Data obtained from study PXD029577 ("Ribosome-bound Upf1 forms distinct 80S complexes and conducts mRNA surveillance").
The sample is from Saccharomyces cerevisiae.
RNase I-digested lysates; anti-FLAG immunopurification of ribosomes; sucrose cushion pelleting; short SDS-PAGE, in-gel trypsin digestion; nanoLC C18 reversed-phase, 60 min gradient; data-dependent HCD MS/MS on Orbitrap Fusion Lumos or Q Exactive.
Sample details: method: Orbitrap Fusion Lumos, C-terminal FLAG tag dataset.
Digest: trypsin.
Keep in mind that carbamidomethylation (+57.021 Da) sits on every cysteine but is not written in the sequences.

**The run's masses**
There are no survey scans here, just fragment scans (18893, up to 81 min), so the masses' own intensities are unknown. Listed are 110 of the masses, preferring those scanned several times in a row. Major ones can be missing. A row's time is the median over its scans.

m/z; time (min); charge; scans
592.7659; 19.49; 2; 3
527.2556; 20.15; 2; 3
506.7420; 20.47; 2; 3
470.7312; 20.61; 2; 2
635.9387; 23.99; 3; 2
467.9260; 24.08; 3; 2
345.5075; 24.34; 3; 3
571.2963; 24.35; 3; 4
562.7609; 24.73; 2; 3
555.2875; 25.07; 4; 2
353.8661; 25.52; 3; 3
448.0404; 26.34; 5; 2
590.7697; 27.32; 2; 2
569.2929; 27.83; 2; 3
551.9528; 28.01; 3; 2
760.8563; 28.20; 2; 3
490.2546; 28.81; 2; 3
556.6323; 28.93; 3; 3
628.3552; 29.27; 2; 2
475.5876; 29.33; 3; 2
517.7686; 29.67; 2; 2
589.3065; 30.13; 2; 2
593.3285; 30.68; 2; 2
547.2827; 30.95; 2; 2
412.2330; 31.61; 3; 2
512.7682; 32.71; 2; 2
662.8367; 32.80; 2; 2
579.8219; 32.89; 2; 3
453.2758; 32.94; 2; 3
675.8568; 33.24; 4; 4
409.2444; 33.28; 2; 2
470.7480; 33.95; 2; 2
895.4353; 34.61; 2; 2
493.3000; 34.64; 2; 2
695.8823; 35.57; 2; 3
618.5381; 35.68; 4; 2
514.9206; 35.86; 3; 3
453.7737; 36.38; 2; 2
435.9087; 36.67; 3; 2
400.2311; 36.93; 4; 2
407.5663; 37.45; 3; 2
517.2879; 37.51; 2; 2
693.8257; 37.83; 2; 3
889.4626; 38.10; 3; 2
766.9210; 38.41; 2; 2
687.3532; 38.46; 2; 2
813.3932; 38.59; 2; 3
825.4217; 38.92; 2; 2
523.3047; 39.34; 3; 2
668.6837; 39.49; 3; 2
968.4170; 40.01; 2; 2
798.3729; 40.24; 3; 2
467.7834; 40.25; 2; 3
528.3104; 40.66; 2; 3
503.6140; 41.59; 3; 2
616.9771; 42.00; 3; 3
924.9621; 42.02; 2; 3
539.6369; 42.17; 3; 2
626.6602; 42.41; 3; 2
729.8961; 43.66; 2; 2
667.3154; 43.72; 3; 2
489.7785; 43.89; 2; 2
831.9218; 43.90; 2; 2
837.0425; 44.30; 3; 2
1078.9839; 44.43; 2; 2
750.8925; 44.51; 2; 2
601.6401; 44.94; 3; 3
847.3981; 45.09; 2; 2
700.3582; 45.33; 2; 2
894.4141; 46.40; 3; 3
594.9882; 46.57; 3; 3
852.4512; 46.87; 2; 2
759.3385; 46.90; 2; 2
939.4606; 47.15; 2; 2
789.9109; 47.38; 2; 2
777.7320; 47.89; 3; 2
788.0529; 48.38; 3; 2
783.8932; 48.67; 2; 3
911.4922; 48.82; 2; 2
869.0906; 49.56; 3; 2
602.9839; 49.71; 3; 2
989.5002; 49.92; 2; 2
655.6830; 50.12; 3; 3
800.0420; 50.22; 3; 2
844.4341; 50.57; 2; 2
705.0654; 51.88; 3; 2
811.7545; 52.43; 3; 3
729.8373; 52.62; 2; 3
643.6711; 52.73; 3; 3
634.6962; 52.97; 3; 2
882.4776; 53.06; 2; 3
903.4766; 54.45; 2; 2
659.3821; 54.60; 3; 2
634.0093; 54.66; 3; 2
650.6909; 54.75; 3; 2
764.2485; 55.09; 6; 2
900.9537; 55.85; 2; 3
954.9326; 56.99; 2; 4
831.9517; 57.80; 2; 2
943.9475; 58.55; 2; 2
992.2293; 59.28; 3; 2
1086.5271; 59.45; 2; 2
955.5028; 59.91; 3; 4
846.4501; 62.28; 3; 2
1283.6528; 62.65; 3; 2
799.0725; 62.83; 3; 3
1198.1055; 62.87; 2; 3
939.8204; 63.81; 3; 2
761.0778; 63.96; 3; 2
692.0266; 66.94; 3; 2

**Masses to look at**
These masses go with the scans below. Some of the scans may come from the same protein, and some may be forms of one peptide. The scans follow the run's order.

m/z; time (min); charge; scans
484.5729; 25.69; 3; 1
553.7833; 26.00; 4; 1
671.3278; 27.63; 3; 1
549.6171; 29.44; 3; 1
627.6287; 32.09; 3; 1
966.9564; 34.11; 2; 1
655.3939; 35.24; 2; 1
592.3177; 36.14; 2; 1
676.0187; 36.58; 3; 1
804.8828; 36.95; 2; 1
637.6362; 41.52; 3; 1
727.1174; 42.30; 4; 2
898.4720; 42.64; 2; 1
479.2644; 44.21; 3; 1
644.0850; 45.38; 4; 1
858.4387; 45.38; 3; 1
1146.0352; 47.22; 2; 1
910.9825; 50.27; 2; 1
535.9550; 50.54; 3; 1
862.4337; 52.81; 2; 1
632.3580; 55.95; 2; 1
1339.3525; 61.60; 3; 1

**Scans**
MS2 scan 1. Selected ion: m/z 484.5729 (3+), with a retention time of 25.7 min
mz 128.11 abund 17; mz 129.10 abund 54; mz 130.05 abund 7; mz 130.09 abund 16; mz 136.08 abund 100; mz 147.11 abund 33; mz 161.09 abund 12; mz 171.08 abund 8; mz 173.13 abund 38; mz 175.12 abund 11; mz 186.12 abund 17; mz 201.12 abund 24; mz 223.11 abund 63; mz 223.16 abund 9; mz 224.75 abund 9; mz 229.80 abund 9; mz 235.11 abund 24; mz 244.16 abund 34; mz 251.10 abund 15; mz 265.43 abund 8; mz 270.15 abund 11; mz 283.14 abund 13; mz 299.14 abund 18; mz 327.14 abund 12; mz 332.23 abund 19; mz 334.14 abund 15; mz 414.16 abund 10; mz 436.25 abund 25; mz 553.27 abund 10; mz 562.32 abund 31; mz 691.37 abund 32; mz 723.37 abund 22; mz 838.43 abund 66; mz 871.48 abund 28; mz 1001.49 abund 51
Interpretation: VTSYYFETEGKK
Confidence: very high, 99%
From: Hexaprenyl pyrophosphate synthase, mitochondrial (COQ1, P18900)
Peak labels:
y1: 147.11
y3: 332.23
y5: 562.32
y6: 691.37
y7: 838.43
y8: 1001.49
b2: 201.12
y1-H2O: 129.10
y1-NH3: 130.09
b3-H2O: 270.15
a2: 173.13
internal GK: 186.12
internal SY-CO: 223.11
internal SY: 251.10
Y immonium: 136.08

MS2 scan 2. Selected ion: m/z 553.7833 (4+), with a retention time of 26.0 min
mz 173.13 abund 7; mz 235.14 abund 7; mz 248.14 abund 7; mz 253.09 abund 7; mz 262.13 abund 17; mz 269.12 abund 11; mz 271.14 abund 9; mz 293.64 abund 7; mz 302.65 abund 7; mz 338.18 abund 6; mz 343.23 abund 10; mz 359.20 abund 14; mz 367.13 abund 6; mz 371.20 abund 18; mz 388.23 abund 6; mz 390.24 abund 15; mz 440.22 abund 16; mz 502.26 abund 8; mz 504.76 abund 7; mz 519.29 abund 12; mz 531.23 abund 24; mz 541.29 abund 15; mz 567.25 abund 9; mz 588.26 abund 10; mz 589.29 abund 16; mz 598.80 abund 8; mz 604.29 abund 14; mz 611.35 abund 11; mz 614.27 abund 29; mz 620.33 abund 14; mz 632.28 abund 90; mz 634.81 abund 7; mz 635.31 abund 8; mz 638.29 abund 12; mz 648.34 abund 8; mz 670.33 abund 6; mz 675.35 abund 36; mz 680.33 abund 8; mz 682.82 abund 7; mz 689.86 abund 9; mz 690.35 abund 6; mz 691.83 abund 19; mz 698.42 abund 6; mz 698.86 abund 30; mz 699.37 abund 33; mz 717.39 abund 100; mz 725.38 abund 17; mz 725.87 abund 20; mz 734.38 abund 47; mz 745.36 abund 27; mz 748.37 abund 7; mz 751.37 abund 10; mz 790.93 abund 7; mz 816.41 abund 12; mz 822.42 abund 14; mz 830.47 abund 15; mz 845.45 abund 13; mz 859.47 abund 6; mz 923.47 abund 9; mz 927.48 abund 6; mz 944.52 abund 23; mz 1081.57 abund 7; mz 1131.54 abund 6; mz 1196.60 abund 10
Interpretation: RVDCTLATVDHNIPTESRK
Confidence: very high, 99%
From: 3-isopropylmalate dehydratase (LEU1, P07264)
Peak labels:
y3: 390.24
y4: 519.29
y5: 620.33
y6: 717.39
y6^2: 359.20
y7: 830.47
y8: 944.52
y9: 1081.57
y9^2: 541.29
y10: 1196.60
y10^2: 598.80
y11^2: 648.34
y12^2: 698.86
y13^2: 734.38
y14^2: 790.93
b3: 371.20
b4: 531.23
b5: 632.28
b6: 745.36
b7: 816.41
b10: 1131.54
b11^2: 634.81
b12^2: 691.83
b13^2: 748.37
y4-NH3: 502.26
y6-H2O: 699.37
y8-NH3: 927.48
y12-H2O^2: 689.86
y12-NH3^2: 690.35
y13-H2O^2: 725.38
y13-NH3^2: 725.87
b5-H2O: 614.27
b12-H2O^2: 682.82
a5: 604.29
internal DH: 253.09
internal DHN: 367.13
b11^2 13C: 635.31

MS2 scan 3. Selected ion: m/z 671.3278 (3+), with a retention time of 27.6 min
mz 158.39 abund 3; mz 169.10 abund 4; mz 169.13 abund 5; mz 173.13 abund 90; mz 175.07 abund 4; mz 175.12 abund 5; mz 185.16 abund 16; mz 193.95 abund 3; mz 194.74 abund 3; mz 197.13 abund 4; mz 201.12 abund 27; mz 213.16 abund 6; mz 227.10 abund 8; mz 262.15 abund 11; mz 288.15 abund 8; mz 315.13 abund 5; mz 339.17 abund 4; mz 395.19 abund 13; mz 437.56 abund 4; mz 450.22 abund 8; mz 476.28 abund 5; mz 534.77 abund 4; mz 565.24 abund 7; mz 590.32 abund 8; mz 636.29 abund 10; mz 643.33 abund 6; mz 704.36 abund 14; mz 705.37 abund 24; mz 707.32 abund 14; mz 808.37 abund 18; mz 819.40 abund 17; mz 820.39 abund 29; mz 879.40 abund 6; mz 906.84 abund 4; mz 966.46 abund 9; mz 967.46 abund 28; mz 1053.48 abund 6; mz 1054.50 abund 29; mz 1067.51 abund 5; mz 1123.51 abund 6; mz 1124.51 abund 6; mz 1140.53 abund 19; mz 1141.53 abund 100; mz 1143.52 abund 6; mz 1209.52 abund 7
Interpretation: VIPAPEPVSENATAADSSEK
Confidence: high, 90%
From: tRNA (adenine(58)-N(1))-methyltransferase non-catalytic subunit TRM6 (GCD10, P41814)
Peak labels:
y4: 450.22
y5: 565.24
y6: 636.29
y7: 707.32
y8: 808.37
y9: 879.40
y12: 1209.52
b2: 213.16
a2: 185.16
Likely interfering peptide: SISSFDNNTISR/2 at m/z 670.82, with y1 175.12, b2 201.12, y2 262.15, b3 288.15, y4 476.28, y5 590.32, y7 819.40, y10 1140.53

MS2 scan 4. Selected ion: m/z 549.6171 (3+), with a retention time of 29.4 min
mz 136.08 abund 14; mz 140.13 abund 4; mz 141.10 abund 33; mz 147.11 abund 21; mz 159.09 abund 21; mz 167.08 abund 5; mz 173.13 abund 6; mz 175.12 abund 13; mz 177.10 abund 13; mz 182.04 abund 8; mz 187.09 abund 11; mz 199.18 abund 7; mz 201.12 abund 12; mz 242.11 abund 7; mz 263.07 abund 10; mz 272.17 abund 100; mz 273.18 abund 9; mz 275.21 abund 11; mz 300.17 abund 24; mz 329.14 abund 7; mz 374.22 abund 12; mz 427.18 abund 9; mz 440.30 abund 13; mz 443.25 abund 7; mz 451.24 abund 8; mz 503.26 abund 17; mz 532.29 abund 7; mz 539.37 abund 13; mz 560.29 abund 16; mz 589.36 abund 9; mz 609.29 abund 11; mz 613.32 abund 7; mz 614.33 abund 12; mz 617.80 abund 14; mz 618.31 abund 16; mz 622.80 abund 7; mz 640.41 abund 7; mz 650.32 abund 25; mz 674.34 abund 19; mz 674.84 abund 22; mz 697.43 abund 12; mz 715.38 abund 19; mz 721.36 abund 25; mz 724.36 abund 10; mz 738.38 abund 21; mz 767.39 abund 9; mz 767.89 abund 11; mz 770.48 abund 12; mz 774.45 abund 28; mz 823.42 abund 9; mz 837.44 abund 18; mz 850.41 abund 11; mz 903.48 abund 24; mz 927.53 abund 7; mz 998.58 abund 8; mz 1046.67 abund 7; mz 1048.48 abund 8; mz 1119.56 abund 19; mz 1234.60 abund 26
Interpretation: IWLDSEEGQNSIKK
Confidence: very high, 99%
From: 3-hydroxy-3-methylglutaryl-coenzyme A reductase 2 (HMG2, P12684)
Peak labels:
y1: 147.11
y2: 275.21
y5: 589.36
y7: 774.45
y8: 903.48
y10: 1119.56
y10^2: 560.29
y11: 1234.60
y11^2: 617.80
y12^2: 674.34
y13^2: 767.39
b2: 300.17
y11-NH3^2: 609.29
a2: 272.17
internal SI-CO: 173.13
internal SI: 201.12
W immonium: 159.09
y11^2 13C: 618.31
y12^2 13C: 674.84
y13^2 13C: 767.89

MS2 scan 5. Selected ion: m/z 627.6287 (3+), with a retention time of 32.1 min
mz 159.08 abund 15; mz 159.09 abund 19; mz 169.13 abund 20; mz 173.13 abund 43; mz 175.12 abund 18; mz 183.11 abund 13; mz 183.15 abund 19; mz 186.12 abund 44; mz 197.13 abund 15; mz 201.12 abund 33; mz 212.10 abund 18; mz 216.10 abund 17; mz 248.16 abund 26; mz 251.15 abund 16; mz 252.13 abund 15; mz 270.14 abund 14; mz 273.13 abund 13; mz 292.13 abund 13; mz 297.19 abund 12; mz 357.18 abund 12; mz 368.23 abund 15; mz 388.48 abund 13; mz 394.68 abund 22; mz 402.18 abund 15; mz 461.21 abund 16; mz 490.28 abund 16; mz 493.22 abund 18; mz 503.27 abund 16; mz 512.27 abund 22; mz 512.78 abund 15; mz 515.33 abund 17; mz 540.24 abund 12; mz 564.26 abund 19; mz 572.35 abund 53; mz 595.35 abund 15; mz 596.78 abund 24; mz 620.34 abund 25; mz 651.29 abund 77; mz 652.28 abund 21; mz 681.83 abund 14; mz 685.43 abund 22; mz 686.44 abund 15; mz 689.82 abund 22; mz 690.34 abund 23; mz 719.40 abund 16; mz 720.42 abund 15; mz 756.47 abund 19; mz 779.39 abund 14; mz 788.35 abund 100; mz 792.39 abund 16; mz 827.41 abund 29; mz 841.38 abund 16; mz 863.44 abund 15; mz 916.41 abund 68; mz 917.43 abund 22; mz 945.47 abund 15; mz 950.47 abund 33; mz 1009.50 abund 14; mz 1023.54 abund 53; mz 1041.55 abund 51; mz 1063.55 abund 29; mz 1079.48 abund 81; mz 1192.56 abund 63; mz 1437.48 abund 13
Interpretation: LSSTNWLYQHSAACSR
Confidence: very high, 99%
From: Chromatin structure-remodeling complex subunit RSC7 (NPL6, P32832)
Peak labels:
y1: 175.12
y4: 493.22
y5: 564.26
y6: 651.29
y7: 788.35
y7^2: 394.68
y8: 916.41
y9: 1079.48
y9^2: 540.24
y10: 1192.56
y10^2: 596.78
y11^2: 689.82
b2: 201.12
b2-H2O: 183.11
b3-H2O: 270.14
a2: 173.13
internal SA: 159.08
internal TN: 216.10
internal YQ: 292.13
W immonium: 159.09

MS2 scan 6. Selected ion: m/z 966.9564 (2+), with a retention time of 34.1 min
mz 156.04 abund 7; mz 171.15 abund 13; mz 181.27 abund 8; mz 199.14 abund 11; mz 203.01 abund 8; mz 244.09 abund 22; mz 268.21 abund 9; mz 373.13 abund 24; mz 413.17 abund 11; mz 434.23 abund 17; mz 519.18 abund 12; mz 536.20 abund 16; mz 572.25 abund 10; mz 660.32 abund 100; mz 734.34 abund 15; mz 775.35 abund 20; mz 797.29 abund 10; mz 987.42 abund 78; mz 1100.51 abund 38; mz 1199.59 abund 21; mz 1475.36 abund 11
Interpretation: VVNEEYVLPDDPEGETK
Confidence: high, 90%
From: Chromatin structure-remodeling complex subunit RSC7 (NPL6, P32832)
Peak labels:
y4: 434.23
y6: 660.32
y7: 775.35
y9: 987.42
y10: 1100.51
y11: 1199.59
b2: 199.14
b6: 734.34
a2: 171.15
internal NE: 244.09
internal NEE: 373.13
internal PEGE: 413.17
internal NEEY: 536.20

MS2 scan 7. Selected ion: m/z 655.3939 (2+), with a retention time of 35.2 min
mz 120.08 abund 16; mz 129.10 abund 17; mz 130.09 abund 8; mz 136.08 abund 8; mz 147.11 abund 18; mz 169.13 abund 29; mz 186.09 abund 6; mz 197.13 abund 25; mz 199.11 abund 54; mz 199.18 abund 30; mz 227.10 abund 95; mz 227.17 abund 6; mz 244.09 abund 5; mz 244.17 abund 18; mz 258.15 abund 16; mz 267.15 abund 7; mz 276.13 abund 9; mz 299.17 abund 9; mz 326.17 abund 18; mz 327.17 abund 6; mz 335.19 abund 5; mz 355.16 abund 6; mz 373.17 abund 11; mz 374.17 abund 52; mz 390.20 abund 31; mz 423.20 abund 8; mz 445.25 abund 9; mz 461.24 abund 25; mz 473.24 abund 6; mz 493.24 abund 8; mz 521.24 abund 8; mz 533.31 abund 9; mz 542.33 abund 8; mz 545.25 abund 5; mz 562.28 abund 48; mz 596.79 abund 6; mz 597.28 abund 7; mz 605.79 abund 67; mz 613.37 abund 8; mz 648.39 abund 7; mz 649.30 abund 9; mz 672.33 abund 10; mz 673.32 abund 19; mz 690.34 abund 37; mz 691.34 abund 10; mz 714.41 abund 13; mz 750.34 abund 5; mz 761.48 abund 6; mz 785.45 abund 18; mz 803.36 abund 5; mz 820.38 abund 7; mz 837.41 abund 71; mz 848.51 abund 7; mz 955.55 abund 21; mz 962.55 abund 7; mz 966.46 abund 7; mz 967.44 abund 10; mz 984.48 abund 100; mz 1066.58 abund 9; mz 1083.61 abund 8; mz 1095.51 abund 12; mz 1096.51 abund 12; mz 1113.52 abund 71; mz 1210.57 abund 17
Interpretation: LIQGLATAGQLPK
Confidence: high, 90%
From: S-methylmethionine permease 1 (MMP1, Q12372)
Peak labels:
y1: 147.11
y2: 244.17
y5: 542.33
y6: 613.37
y7: 714.41
y8: 785.45
y10: 955.55
y11: 1083.61
b2: 227.17
y1-H2O: 129.10
y1-NH3: 130.09
y11-NH3: 1066.58
y11-H2O^2: 533.31
a2: 199.18

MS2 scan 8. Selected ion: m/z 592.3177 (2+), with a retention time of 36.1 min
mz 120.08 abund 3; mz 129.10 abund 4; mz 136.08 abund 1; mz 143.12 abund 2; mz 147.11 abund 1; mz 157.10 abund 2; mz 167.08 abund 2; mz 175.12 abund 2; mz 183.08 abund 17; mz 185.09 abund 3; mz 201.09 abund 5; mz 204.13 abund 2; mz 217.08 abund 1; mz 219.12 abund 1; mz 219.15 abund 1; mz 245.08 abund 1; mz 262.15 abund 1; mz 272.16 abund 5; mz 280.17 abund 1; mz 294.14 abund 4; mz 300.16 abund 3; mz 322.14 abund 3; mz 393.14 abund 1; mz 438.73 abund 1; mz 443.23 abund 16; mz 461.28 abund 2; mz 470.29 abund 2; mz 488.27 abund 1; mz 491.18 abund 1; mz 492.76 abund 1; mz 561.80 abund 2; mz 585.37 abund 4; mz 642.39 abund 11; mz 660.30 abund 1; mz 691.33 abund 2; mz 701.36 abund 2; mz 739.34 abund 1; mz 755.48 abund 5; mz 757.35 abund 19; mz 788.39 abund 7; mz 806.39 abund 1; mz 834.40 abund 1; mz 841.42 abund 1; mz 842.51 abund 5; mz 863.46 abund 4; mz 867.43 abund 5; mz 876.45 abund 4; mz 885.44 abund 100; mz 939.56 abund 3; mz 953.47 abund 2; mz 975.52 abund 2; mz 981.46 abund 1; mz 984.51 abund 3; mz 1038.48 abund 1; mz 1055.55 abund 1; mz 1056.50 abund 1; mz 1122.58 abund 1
Interpretation: EDPSLGPLISR
Confidence: high, 90%
From: Hexaprenyl pyrophosphate synthase, mitochondrial (COQ1, P18900)
Peak labels:
y1: 175.12
y2: 262.15
y5: 585.37
y6: 642.39
y7: 755.48
y8: 842.51
y9: 939.56
y9^2: 470.29
b2: 245.08
y9-H2O^2: 461.28
a2: 217.08

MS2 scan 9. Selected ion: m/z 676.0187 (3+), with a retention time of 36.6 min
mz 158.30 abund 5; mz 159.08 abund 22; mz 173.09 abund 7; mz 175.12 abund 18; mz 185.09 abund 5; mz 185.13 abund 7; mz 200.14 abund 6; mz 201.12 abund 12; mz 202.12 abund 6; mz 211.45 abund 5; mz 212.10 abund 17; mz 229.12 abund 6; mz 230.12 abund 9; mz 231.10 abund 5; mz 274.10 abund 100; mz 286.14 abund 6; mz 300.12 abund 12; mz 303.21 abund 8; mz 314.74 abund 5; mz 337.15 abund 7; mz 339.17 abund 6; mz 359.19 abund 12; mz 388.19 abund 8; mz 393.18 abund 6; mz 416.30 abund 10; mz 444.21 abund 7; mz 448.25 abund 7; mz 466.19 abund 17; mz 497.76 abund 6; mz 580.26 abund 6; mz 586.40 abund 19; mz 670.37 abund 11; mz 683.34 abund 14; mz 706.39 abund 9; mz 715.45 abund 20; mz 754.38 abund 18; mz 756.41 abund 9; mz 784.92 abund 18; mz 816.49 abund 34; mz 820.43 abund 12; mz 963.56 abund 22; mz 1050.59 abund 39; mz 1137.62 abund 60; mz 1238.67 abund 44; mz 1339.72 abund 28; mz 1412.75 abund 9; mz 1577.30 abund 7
Interpretation: TGDLAGTATTSSFTEAVIKR
Confidence: very high, 99%
From: Isocitrate dehydrogenase [NAD] subunit 2, mitochondrial (IDH2, P28241)
Peak labels:
y1: 175.12
y2: 303.21
y3: 416.30
y5: 586.40
y6: 715.45
y7: 816.49
y8: 963.56
y9: 1050.59
y10: 1137.62
y11: 1238.67
y12: 1339.72
y12^2: 670.37
y14^2: 756.41
y15^2: 784.92
y16^2: 820.43
b2: 159.08
b3: 274.10
y3-NH3^2: 200.14
internal TA: 173.09
internal LA: 185.13
internal DL-CO: 201.12
internal AGT-H2O: 212.10
internal DL: 229.12
internal AGT: 230.12
internal TE: 231.10
internal GDL: 286.14

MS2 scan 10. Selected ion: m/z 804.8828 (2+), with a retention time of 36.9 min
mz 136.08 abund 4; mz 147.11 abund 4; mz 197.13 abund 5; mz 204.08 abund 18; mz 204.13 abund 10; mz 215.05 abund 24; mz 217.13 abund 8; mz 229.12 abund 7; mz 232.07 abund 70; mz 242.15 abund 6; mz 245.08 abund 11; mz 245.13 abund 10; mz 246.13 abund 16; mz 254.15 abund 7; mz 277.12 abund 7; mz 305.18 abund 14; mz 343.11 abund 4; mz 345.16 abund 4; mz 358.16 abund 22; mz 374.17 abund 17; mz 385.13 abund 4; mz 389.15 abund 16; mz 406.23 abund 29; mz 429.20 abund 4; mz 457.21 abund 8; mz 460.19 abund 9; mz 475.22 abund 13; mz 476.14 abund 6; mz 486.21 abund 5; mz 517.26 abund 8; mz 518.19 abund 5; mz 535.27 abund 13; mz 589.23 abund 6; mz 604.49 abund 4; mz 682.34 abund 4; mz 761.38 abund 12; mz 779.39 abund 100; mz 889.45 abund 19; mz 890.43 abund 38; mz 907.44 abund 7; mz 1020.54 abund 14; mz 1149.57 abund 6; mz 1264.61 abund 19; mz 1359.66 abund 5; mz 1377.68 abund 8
Interpretation: ACIDEIQPFETTGK
Confidence: very high, 99%
From: UBX domain-containing protein 2 (UBX2, Q04228)
Peak labels:
y1: 147.11
y2: 204.13
y3: 305.18
y4: 406.23
y5: 535.27
y6: 682.34
y7: 779.39
y8: 907.44
y9: 1020.54
y10: 1149.57
y11: 1264.61
y12: 1377.68
b2: 232.07
b3: 345.16
b4: 460.19
b5: 589.23
y5-H2O: 517.26
y7-H2O: 761.38
y8-H2O: 889.45
y8-NH3: 890.43
y12-H2O: 1359.66
a2: 204.08
internal PF-CO: 217.13
internal ID: 229.12
internal IQ: 242.15
internal DE: 245.08
internal PF: 245.13
internal FE: 277.12
internal IDE: 358.16
internal PFE: 374.17
internal CID: 389.15
internal PFET: 475.22
internal DEIQ: 486.21
internal CIDE: 518.19

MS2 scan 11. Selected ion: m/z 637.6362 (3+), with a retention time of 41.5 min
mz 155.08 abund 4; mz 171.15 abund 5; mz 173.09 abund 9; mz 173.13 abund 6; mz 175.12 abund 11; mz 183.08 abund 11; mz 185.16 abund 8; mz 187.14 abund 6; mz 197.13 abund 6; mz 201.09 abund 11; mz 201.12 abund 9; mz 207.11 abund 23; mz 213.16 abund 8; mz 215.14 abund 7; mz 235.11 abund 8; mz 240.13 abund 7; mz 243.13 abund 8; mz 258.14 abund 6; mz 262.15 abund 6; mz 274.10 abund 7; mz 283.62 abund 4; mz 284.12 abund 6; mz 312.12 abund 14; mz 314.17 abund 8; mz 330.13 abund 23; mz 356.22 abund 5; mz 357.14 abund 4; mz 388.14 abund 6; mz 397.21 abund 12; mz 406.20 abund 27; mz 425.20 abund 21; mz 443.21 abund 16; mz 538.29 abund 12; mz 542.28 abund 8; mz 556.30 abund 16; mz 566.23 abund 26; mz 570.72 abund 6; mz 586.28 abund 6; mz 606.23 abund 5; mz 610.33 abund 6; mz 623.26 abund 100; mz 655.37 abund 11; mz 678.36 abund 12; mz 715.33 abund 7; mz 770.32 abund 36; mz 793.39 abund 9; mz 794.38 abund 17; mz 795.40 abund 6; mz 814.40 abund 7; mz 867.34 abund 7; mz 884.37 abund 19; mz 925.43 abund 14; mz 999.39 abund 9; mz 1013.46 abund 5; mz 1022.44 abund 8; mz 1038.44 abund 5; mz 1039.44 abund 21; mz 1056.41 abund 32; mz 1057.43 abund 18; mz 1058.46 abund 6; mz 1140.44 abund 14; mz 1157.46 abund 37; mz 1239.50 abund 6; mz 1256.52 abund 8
Interpretation: EAEILVVTGDNFGCGSSR
Confidence: very high, 99%
From: 3-isopropylmalate dehydratase (LEU1, P07264)
Peak labels:
y1: 175.12
y2: 262.15
y4: 406.20
y5: 566.23
y5^2: 283.62
y6: 623.26
y7: 770.32
y8: 884.37
y9: 999.39
y10: 1056.41
y11: 1157.46
y12: 1256.52
b2: 201.09
b3: 330.13
b4: 443.21
b5: 556.30
b6: 655.37
y6-NH3: 606.23
y8-NH3: 867.34
y11-NH3: 1140.44
y11-NH3^2: 570.72
y12-NH3: 1239.50
b2-H2O: 183.08
b3-H2O: 312.12
b4-H2O: 425.20
b5-H2O: 538.29
a2: 173.09
internal VT-CO: 173.13
internal LV-CO: 185.16
internal VT: 201.12
internal LV: 213.16
internal EI-CO: 215.14
internal VTG-H2O: 240.13
internal EI: 243.13
internal VTG: 258.14
internal TGD: 274.10
internal AEI: 314.17
internal EIL: 356.22
internal TGDN: 388.14

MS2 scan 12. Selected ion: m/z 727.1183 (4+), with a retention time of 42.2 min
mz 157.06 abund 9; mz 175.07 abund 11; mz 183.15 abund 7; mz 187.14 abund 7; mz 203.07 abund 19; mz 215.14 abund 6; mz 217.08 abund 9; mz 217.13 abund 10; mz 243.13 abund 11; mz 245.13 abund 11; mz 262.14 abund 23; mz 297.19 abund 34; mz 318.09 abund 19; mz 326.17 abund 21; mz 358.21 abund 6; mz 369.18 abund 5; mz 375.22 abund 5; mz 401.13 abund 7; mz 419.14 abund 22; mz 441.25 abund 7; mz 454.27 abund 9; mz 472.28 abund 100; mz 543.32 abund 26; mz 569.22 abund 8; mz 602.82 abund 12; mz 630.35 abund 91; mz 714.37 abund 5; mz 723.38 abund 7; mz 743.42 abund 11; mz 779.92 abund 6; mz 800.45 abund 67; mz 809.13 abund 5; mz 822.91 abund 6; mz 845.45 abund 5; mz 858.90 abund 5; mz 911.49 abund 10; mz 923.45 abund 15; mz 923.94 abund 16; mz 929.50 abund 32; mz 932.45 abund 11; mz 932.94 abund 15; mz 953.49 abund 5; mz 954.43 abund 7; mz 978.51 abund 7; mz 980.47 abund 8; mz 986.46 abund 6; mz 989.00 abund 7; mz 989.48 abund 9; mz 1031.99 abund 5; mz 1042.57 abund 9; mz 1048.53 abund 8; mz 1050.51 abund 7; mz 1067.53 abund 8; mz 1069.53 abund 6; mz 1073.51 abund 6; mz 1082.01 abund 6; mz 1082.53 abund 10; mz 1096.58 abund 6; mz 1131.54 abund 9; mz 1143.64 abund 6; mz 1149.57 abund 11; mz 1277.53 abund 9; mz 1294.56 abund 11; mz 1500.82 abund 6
Interpretation: SDDTPAKPSSSGM[+15.9949]KPFLTLEGISAPLDK
Confidence: very high, 99%
From: 3-isopropylmalate dehydratase (LEU1, P07264)
Peak labels:
y2: 262.14
y3: 375.22
y4: 472.28
y5: 543.32
y6: 630.35
y7: 743.42
y8: 800.45
y9: 929.50
y10: 1042.57
y11: 1143.64
y14: 1500.82
b2: 203.07
b3: 318.09
b4: 419.14
b13: 1277.53
b18^2: 932.45
b19^2: 989.00
b21^2: 1082.01
y4-H2O: 454.27
y9-H2O: 911.49
b4-H2O: 401.13
b6-H2O: 569.22
b18-H2O^2: 923.45
b18-NH3^2: 923.94
b19-NH3^2: 980.47
b21-NH3^2: 1073.51
a2: 175.07
internal LT-CO: 187.14
internal LT: 215.14
internal DT: 217.08
internal PF-CO: 217.13
internal LE: 243.13
internal PF: 245.13
internal PAK: 297.19
internal PLD: 326.17
internal PFL: 358.21

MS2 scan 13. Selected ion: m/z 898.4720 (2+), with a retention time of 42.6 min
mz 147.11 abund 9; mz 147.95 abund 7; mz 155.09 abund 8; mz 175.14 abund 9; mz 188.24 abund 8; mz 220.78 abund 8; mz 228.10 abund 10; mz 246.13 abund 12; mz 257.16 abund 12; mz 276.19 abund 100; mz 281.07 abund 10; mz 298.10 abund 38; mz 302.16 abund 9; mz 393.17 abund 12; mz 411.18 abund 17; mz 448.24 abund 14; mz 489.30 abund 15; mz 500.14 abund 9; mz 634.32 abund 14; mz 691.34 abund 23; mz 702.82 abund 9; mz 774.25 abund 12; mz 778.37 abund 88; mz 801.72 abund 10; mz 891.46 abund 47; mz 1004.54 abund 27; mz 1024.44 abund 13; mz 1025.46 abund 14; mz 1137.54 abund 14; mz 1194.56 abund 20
Interpretation: HCLVNGLDDIGITLQK
Confidence: high, 90%
From: 3-isopropylmalate dehydratase (LEU1, P07264)
Peak labels:
y1: 147.11
y4: 489.30
b2: 298.10
b3: 411.18
b9: 1024.44
b10: 1137.54
b11: 1194.56
y2-H2O: 257.16
b3-H2O: 393.17

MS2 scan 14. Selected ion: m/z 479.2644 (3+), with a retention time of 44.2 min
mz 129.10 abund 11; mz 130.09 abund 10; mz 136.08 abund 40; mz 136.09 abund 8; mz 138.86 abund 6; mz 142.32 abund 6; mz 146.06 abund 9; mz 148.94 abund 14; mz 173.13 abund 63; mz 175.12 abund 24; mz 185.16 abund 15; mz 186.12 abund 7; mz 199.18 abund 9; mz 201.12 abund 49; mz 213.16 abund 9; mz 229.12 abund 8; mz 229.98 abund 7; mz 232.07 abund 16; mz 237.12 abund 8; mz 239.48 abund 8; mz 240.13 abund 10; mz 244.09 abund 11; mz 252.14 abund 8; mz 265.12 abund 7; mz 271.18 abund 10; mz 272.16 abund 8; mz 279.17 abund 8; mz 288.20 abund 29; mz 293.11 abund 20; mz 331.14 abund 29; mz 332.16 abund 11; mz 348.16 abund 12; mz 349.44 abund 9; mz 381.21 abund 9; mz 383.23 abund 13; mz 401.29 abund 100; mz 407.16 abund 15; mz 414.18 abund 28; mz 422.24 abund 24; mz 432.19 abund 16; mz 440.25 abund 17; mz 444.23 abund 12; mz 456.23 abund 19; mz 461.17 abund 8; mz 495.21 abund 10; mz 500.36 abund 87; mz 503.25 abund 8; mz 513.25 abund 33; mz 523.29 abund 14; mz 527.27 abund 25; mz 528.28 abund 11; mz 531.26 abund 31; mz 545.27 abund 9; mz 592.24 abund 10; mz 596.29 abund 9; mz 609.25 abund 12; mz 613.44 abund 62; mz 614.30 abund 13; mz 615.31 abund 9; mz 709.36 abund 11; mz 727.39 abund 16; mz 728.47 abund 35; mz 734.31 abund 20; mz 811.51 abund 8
Interpretation: TTYENVDLVLIR
Confidence: very high, 99%
From: Isocitrate dehydrogenase [NAD] subunit 2, mitochondrial (IDH2, P28241)
Peak labels:
y1: 175.12
y2: 288.20
y3: 401.29
y4: 500.36
y5: 613.44
y6: 728.47
b4: 495.21
b5: 609.25
y2-NH3: 271.18
b3-H2O: 348.16
internal YEN: 407.16
Y immonium: 136.08

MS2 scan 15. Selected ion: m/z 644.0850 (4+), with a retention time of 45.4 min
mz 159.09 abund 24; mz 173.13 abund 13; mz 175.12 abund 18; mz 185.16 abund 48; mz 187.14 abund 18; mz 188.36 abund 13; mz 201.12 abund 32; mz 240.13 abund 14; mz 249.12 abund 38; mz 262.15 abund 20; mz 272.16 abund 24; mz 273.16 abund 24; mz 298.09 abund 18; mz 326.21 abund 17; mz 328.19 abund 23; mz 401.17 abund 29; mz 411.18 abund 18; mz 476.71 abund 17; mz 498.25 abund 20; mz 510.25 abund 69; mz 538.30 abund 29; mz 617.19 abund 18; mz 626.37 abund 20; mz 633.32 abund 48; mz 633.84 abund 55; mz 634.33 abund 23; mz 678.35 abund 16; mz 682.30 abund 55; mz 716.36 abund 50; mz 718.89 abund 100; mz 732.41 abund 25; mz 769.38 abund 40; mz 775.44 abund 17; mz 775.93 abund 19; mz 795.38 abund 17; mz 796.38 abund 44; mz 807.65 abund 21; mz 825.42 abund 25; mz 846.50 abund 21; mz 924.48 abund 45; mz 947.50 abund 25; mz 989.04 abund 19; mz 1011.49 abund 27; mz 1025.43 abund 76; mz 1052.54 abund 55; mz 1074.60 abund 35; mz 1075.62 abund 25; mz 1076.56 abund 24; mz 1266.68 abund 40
Against scan 13, the neutral mass is about 777.38 Da heavier. Recurring here: that scan's b2 and b3. Shifted by that mass: that scan's y1 to 924.48 (y7 here), y4 to 1266.68 (y10 here).
Interpretation: HCLVNGLDDIGITLQKEEYISR
Confidence: high, 90%
From: 3-isopropylmalate dehydratase (LEU1, P07264)
Peak labels:
y1: 175.12
y2: 262.15
y4: 538.30
y6: 796.38
y7: 924.48
y8: 1052.54
y10: 1266.68
y10^2: 633.84
y12^2: 718.89
y13^2: 775.44
b2: 298.09
b3: 411.18
b4: 510.25
b15^2: 825.42
internal GIT: 272.16
internal GLDD: 401.17
y13^2 13C: 775.93

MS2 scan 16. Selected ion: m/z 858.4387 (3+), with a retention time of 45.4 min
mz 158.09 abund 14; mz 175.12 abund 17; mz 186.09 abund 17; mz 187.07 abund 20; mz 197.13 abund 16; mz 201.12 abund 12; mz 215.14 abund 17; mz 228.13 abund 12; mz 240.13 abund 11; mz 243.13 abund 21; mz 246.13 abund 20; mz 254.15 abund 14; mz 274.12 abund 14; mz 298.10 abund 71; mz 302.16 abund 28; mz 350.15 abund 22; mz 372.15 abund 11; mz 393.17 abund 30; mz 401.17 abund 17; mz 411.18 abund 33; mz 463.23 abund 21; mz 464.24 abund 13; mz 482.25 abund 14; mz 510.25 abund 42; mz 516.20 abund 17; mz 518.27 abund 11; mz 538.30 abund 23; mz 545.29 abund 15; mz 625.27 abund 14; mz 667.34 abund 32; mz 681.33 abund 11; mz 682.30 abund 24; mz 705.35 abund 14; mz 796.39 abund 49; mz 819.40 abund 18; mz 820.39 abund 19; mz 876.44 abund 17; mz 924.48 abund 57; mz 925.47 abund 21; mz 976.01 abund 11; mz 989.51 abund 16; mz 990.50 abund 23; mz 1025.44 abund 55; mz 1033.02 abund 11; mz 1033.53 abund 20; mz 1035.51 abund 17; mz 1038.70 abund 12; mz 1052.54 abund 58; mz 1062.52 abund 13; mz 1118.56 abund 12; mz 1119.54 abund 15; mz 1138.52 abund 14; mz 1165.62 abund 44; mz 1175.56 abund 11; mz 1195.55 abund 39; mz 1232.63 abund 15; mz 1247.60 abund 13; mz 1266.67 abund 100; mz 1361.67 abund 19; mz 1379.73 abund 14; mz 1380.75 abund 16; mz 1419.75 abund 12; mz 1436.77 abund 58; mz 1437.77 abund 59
The same neutral mass as scan 15, at another charge and at about the same time. Shared peaks include that scan's b3, b4, y1, y4, y6, y7, y8 and y10.
Interpretation: HCLVNGLDDIGITLQKEEYISR
Confidence: very high, 99%
From: 3-isopropylmalate dehydratase (LEU1, P07264)
Peak labels:
y1: 175.12
y4: 538.30
y5: 667.34
y6: 796.39
y7: 924.48
y8: 1052.54
y9: 1165.62
y10: 1266.67
y12: 1436.77
b2: 298.10
b3: 411.18
b4: 510.25
y1-NH3: 158.09
y8-NH3: 1035.51
y12-NH3: 1419.75
b3-H2O: 393.17
a4: 482.25
internal IT-H2O: 197.13
internal IS: 201.12
internal IT: 215.14
internal CL-CO: 246.13
internal CL: 274.12
internal GLDD: 401.17
y12 13C: 1437.77

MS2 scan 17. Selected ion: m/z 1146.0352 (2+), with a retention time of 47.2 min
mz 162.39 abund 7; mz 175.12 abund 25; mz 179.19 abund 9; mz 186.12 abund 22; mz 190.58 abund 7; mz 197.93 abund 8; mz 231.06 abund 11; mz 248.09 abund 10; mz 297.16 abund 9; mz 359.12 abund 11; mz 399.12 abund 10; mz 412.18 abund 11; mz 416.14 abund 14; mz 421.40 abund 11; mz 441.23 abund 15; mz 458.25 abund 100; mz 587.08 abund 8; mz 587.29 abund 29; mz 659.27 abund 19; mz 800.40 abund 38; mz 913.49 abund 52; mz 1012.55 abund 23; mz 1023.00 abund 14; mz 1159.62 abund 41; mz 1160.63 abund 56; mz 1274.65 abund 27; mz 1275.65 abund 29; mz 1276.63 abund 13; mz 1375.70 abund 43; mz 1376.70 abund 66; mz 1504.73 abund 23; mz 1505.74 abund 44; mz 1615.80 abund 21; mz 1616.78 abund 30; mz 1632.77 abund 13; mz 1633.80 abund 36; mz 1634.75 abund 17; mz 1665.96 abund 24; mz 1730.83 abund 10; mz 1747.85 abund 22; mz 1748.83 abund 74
Interpretation: DDQGKDQETDFVLNVEPWR
Confidence: very high, 99%
From: 3-isopropylmalate dehydratase (LEU1, P07264)
Peak labels:
y1: 175.12
y3: 458.25
y4: 587.29
y6: 800.40
y7: 913.49
y8: 1012.55
y9: 1159.62
y10: 1274.65
y11: 1375.70
y12: 1504.73
y14: 1747.85
b2: 231.06
b3: 359.12
b4: 416.14
b6: 659.27
y3-NH3: 441.23
y13-NH3: 1615.80
b4-NH3: 399.12
internal GK: 186.12
y10 13C: 1275.65
y11 13C: 1376.70

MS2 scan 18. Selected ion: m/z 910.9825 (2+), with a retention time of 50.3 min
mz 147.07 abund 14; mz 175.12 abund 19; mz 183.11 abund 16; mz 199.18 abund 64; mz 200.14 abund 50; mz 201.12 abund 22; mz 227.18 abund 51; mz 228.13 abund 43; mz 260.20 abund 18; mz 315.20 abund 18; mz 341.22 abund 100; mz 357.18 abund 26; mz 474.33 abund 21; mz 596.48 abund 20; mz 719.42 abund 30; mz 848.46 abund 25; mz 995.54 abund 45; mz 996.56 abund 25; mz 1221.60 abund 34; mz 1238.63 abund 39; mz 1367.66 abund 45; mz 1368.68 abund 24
Interpretation: LLNLENEFESSATIIK
Confidence: very high, 99%
From: E3 ubiquitin-protein ligase UBR1 (UBR1, P19812)
Peak labels:
y2: 260.20
y4: 474.33
y7: 719.42
y8: 848.46
y9: 995.54
y11: 1238.63
y12: 1367.66
b2: 227.18
b3: 341.22
y11-NH3: 1221.60
a2: 199.18
internal LN-CO: 200.14
internal LN: 228.13
internal NLE: 357.18

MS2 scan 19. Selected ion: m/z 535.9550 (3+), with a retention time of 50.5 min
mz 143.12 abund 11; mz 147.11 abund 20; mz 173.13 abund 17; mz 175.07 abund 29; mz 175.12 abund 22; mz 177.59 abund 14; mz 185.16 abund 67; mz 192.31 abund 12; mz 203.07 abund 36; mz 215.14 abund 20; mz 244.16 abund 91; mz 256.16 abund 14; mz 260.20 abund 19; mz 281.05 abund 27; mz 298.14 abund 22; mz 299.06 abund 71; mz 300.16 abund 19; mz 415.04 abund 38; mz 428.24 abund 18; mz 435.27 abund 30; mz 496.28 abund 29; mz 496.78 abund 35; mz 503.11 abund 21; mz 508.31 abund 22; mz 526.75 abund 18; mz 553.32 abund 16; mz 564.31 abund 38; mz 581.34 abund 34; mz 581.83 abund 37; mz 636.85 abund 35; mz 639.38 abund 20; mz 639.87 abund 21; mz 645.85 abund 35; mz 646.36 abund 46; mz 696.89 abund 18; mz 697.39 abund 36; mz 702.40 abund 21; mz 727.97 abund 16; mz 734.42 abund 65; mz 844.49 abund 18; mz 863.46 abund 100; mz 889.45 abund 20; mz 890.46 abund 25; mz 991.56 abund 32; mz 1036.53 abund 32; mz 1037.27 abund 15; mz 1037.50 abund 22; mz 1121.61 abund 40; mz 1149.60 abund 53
Interpretation: DSLEGLKEGLELFR
Confidence: very high, 99%
From: RNA polymerase-associated protein CTR9 (CTR9, P89105)
Peak labels:
y1: 175.12
y3: 435.27
y4: 564.31
y6: 734.42
y7: 863.46
y8: 991.56
y8^2: 496.28
y10^2: 581.34
y11^2: 645.85
y12^2: 702.40
b2: 203.07
y11-H2O^2: 636.85
b3-H2O: 298.14
a2: 175.07
internal LEG: 300.16
y8^2 13C: 496.78
y11^2 13C: 646.36

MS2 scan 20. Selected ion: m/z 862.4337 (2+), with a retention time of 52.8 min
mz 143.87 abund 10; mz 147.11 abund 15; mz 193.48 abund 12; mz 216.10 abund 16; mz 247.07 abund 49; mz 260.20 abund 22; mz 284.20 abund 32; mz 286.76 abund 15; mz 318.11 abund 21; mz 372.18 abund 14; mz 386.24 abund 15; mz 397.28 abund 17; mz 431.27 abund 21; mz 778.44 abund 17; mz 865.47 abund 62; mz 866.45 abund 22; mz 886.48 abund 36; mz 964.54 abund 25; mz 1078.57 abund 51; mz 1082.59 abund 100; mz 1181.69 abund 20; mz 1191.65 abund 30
Interpretation: MDANTLNVSFEEILK
Confidence: very high, 99%
From: rRNA-processing protein EFG1 (EFG1, Q3E705)
Peak labels:
y1: 147.11
y2: 260.20
y6: 778.44
y7: 865.47
y8: 964.54
y9: 1078.57
y10: 1191.65
b2: 247.07
b3: 318.11
internal NT: 216.10
internal EEI: 372.18

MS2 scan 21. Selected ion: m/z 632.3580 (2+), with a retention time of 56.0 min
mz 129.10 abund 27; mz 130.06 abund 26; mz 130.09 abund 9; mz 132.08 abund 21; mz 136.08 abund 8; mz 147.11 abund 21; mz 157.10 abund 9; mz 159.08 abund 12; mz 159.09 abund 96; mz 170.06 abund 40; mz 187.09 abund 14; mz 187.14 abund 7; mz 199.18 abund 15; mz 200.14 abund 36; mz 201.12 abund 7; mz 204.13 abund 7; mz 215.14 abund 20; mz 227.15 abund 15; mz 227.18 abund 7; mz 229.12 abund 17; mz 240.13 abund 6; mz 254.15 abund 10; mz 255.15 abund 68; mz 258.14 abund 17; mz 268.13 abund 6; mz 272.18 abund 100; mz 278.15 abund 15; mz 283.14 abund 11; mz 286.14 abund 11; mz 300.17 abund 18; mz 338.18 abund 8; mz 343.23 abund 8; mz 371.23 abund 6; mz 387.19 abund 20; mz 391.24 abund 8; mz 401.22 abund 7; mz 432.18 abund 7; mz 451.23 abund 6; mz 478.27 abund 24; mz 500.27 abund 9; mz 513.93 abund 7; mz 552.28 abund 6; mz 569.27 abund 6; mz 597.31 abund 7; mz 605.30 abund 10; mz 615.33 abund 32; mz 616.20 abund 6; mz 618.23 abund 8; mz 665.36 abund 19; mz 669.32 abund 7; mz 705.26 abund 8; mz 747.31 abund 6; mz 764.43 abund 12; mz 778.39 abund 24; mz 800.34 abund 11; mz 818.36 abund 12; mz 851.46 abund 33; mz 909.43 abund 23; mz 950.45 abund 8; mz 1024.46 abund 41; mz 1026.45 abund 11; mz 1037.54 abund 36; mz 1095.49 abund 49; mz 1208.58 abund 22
Interpretation: ILWSVLTEFR
Confidence: very high, 99%
From: Ceramide synthase LAG1 (LAG1, P38703)
Peak labels:
y3: 451.23
y4: 552.28
y5: 665.36
y6: 764.43
y7: 851.46
y8: 1037.54
b2: 227.18
a2: 199.18
W immonium: 159.09

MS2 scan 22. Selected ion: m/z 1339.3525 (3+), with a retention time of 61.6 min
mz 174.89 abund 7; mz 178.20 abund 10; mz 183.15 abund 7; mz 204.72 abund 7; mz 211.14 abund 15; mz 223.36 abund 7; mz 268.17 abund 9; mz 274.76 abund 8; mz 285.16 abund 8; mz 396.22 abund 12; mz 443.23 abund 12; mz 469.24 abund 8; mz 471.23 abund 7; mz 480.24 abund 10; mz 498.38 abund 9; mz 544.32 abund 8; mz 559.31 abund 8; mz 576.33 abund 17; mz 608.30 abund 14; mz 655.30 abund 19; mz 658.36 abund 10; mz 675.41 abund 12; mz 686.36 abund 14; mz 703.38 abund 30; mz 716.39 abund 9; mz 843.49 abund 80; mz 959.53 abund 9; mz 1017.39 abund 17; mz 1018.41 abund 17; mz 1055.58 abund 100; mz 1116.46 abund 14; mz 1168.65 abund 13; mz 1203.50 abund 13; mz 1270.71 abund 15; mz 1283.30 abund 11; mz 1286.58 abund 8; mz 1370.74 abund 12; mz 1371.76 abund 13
Interpretation: IFSAANVPIEWESCDVSPIFVNGLTTIPDPAVQSITK
Confidence: low, 60%
Could also be: none of these [low, 40%]
From: Isocitrate dehydrogenase [NAD] subunit 2, mitochondrial (IDH2, P28241), if the peptide is right
Peak labels:
y5: 576.33
y6: 675.41
y8: 843.49
y10: 1055.58
y11: 1168.65
y13: 1370.74
b7: 703.38
y5-NH3: 559.31
b7-NH3: 686.36
internal PI-CO: 183.15
internal PI: 211.14
internal PAVQ: 396.22
internal PDPAV: 480.24
internal PDPAVQ: 608.30
internal PIEWE: 655.30
y13 13C: 1371.76

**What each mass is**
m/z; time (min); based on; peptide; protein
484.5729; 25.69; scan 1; VTSYYFETEGKK; COQ1
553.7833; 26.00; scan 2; RVDCTLATVDHNIPTESRK; LEU1
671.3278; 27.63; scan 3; VIPAPEPVSENATAADSSEK; GCD10
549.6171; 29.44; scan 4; IWLDSEEGQNSIKK; HMG2
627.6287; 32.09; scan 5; LSSTNWLYQHSAACSR; NPL6
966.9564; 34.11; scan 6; VVNEEYVLPDDPEGETK; NPL6
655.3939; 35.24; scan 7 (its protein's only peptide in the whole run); LIQGLATAGQLPK; MMP1 (rests on one peptide)
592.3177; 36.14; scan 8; EDPSLGPLISR; COQ1
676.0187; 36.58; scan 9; TGDLAGTATTSSFTEAVIKR; IDH2
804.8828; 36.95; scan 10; ACIDEIQPFETTGK; UBX2
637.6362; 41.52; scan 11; EAEILVVTGDNFGCGSSR; LEU1
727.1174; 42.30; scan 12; SDDTPAKPSSSGM[+15.9949]KPFLTLEGISAPLDK; LEU1
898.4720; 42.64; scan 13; HCLVNGLDDIGITLQK; LEU1
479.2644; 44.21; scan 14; TTYENVDLVLIR; IDH2
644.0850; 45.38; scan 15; HCLVNGLDDIGITLQKEEYISR; LEU1
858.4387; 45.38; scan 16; HCLVNGLDDIGITLQKEEYISR; LEU1
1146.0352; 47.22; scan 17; DDQGKDQETDFVLNVEPWR; LEU1
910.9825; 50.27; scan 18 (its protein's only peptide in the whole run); LLNLENEFESSATIIK; UBR1 (rests on one peptide)
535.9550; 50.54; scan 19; DSLEGLKEGLELFR; CTR9
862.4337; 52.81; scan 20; MDANTLNVSFEEILK; EFG1
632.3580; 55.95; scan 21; ILWSVLTEFR; LAG1
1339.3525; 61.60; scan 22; IFSAANVPIEWESCDVSPIFVNGLTTIPDPAVQSITK (uncertain); IDH2, if the peptide is right

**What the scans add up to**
- Scans 1 and 8: 2 peptides of Hexaprenyl pyrophosphate synthase, mitochondrial (COQ1, P18900). These scans cover residues 74-85 and 399-409 of its 473 residues.
- Scans 2, 11, 12, 13, 15, 16 and 17: 6 peptides of 3-isopropylmalate dehydratase (LEU1, P07264). These scans cover residues 60-78, 533-560, 595-631 and 717-738 of its 779 residues.
- Scans 5 and 6: 2 peptides of Chromatin structure-remodeling complex subunit RSC7 (NPL6, P32832). These scans cover residues 120-136 and 314-329 of its 435 residues.
- Scans 9 and 14: 2 peptides of Isocitrate dehydrogenase [NAD] subunit 2, mitochondrial (IDH2, P28241). These scans cover residues 139-150 and 349-368 of its 369 residues. Scan 22 may belong here too.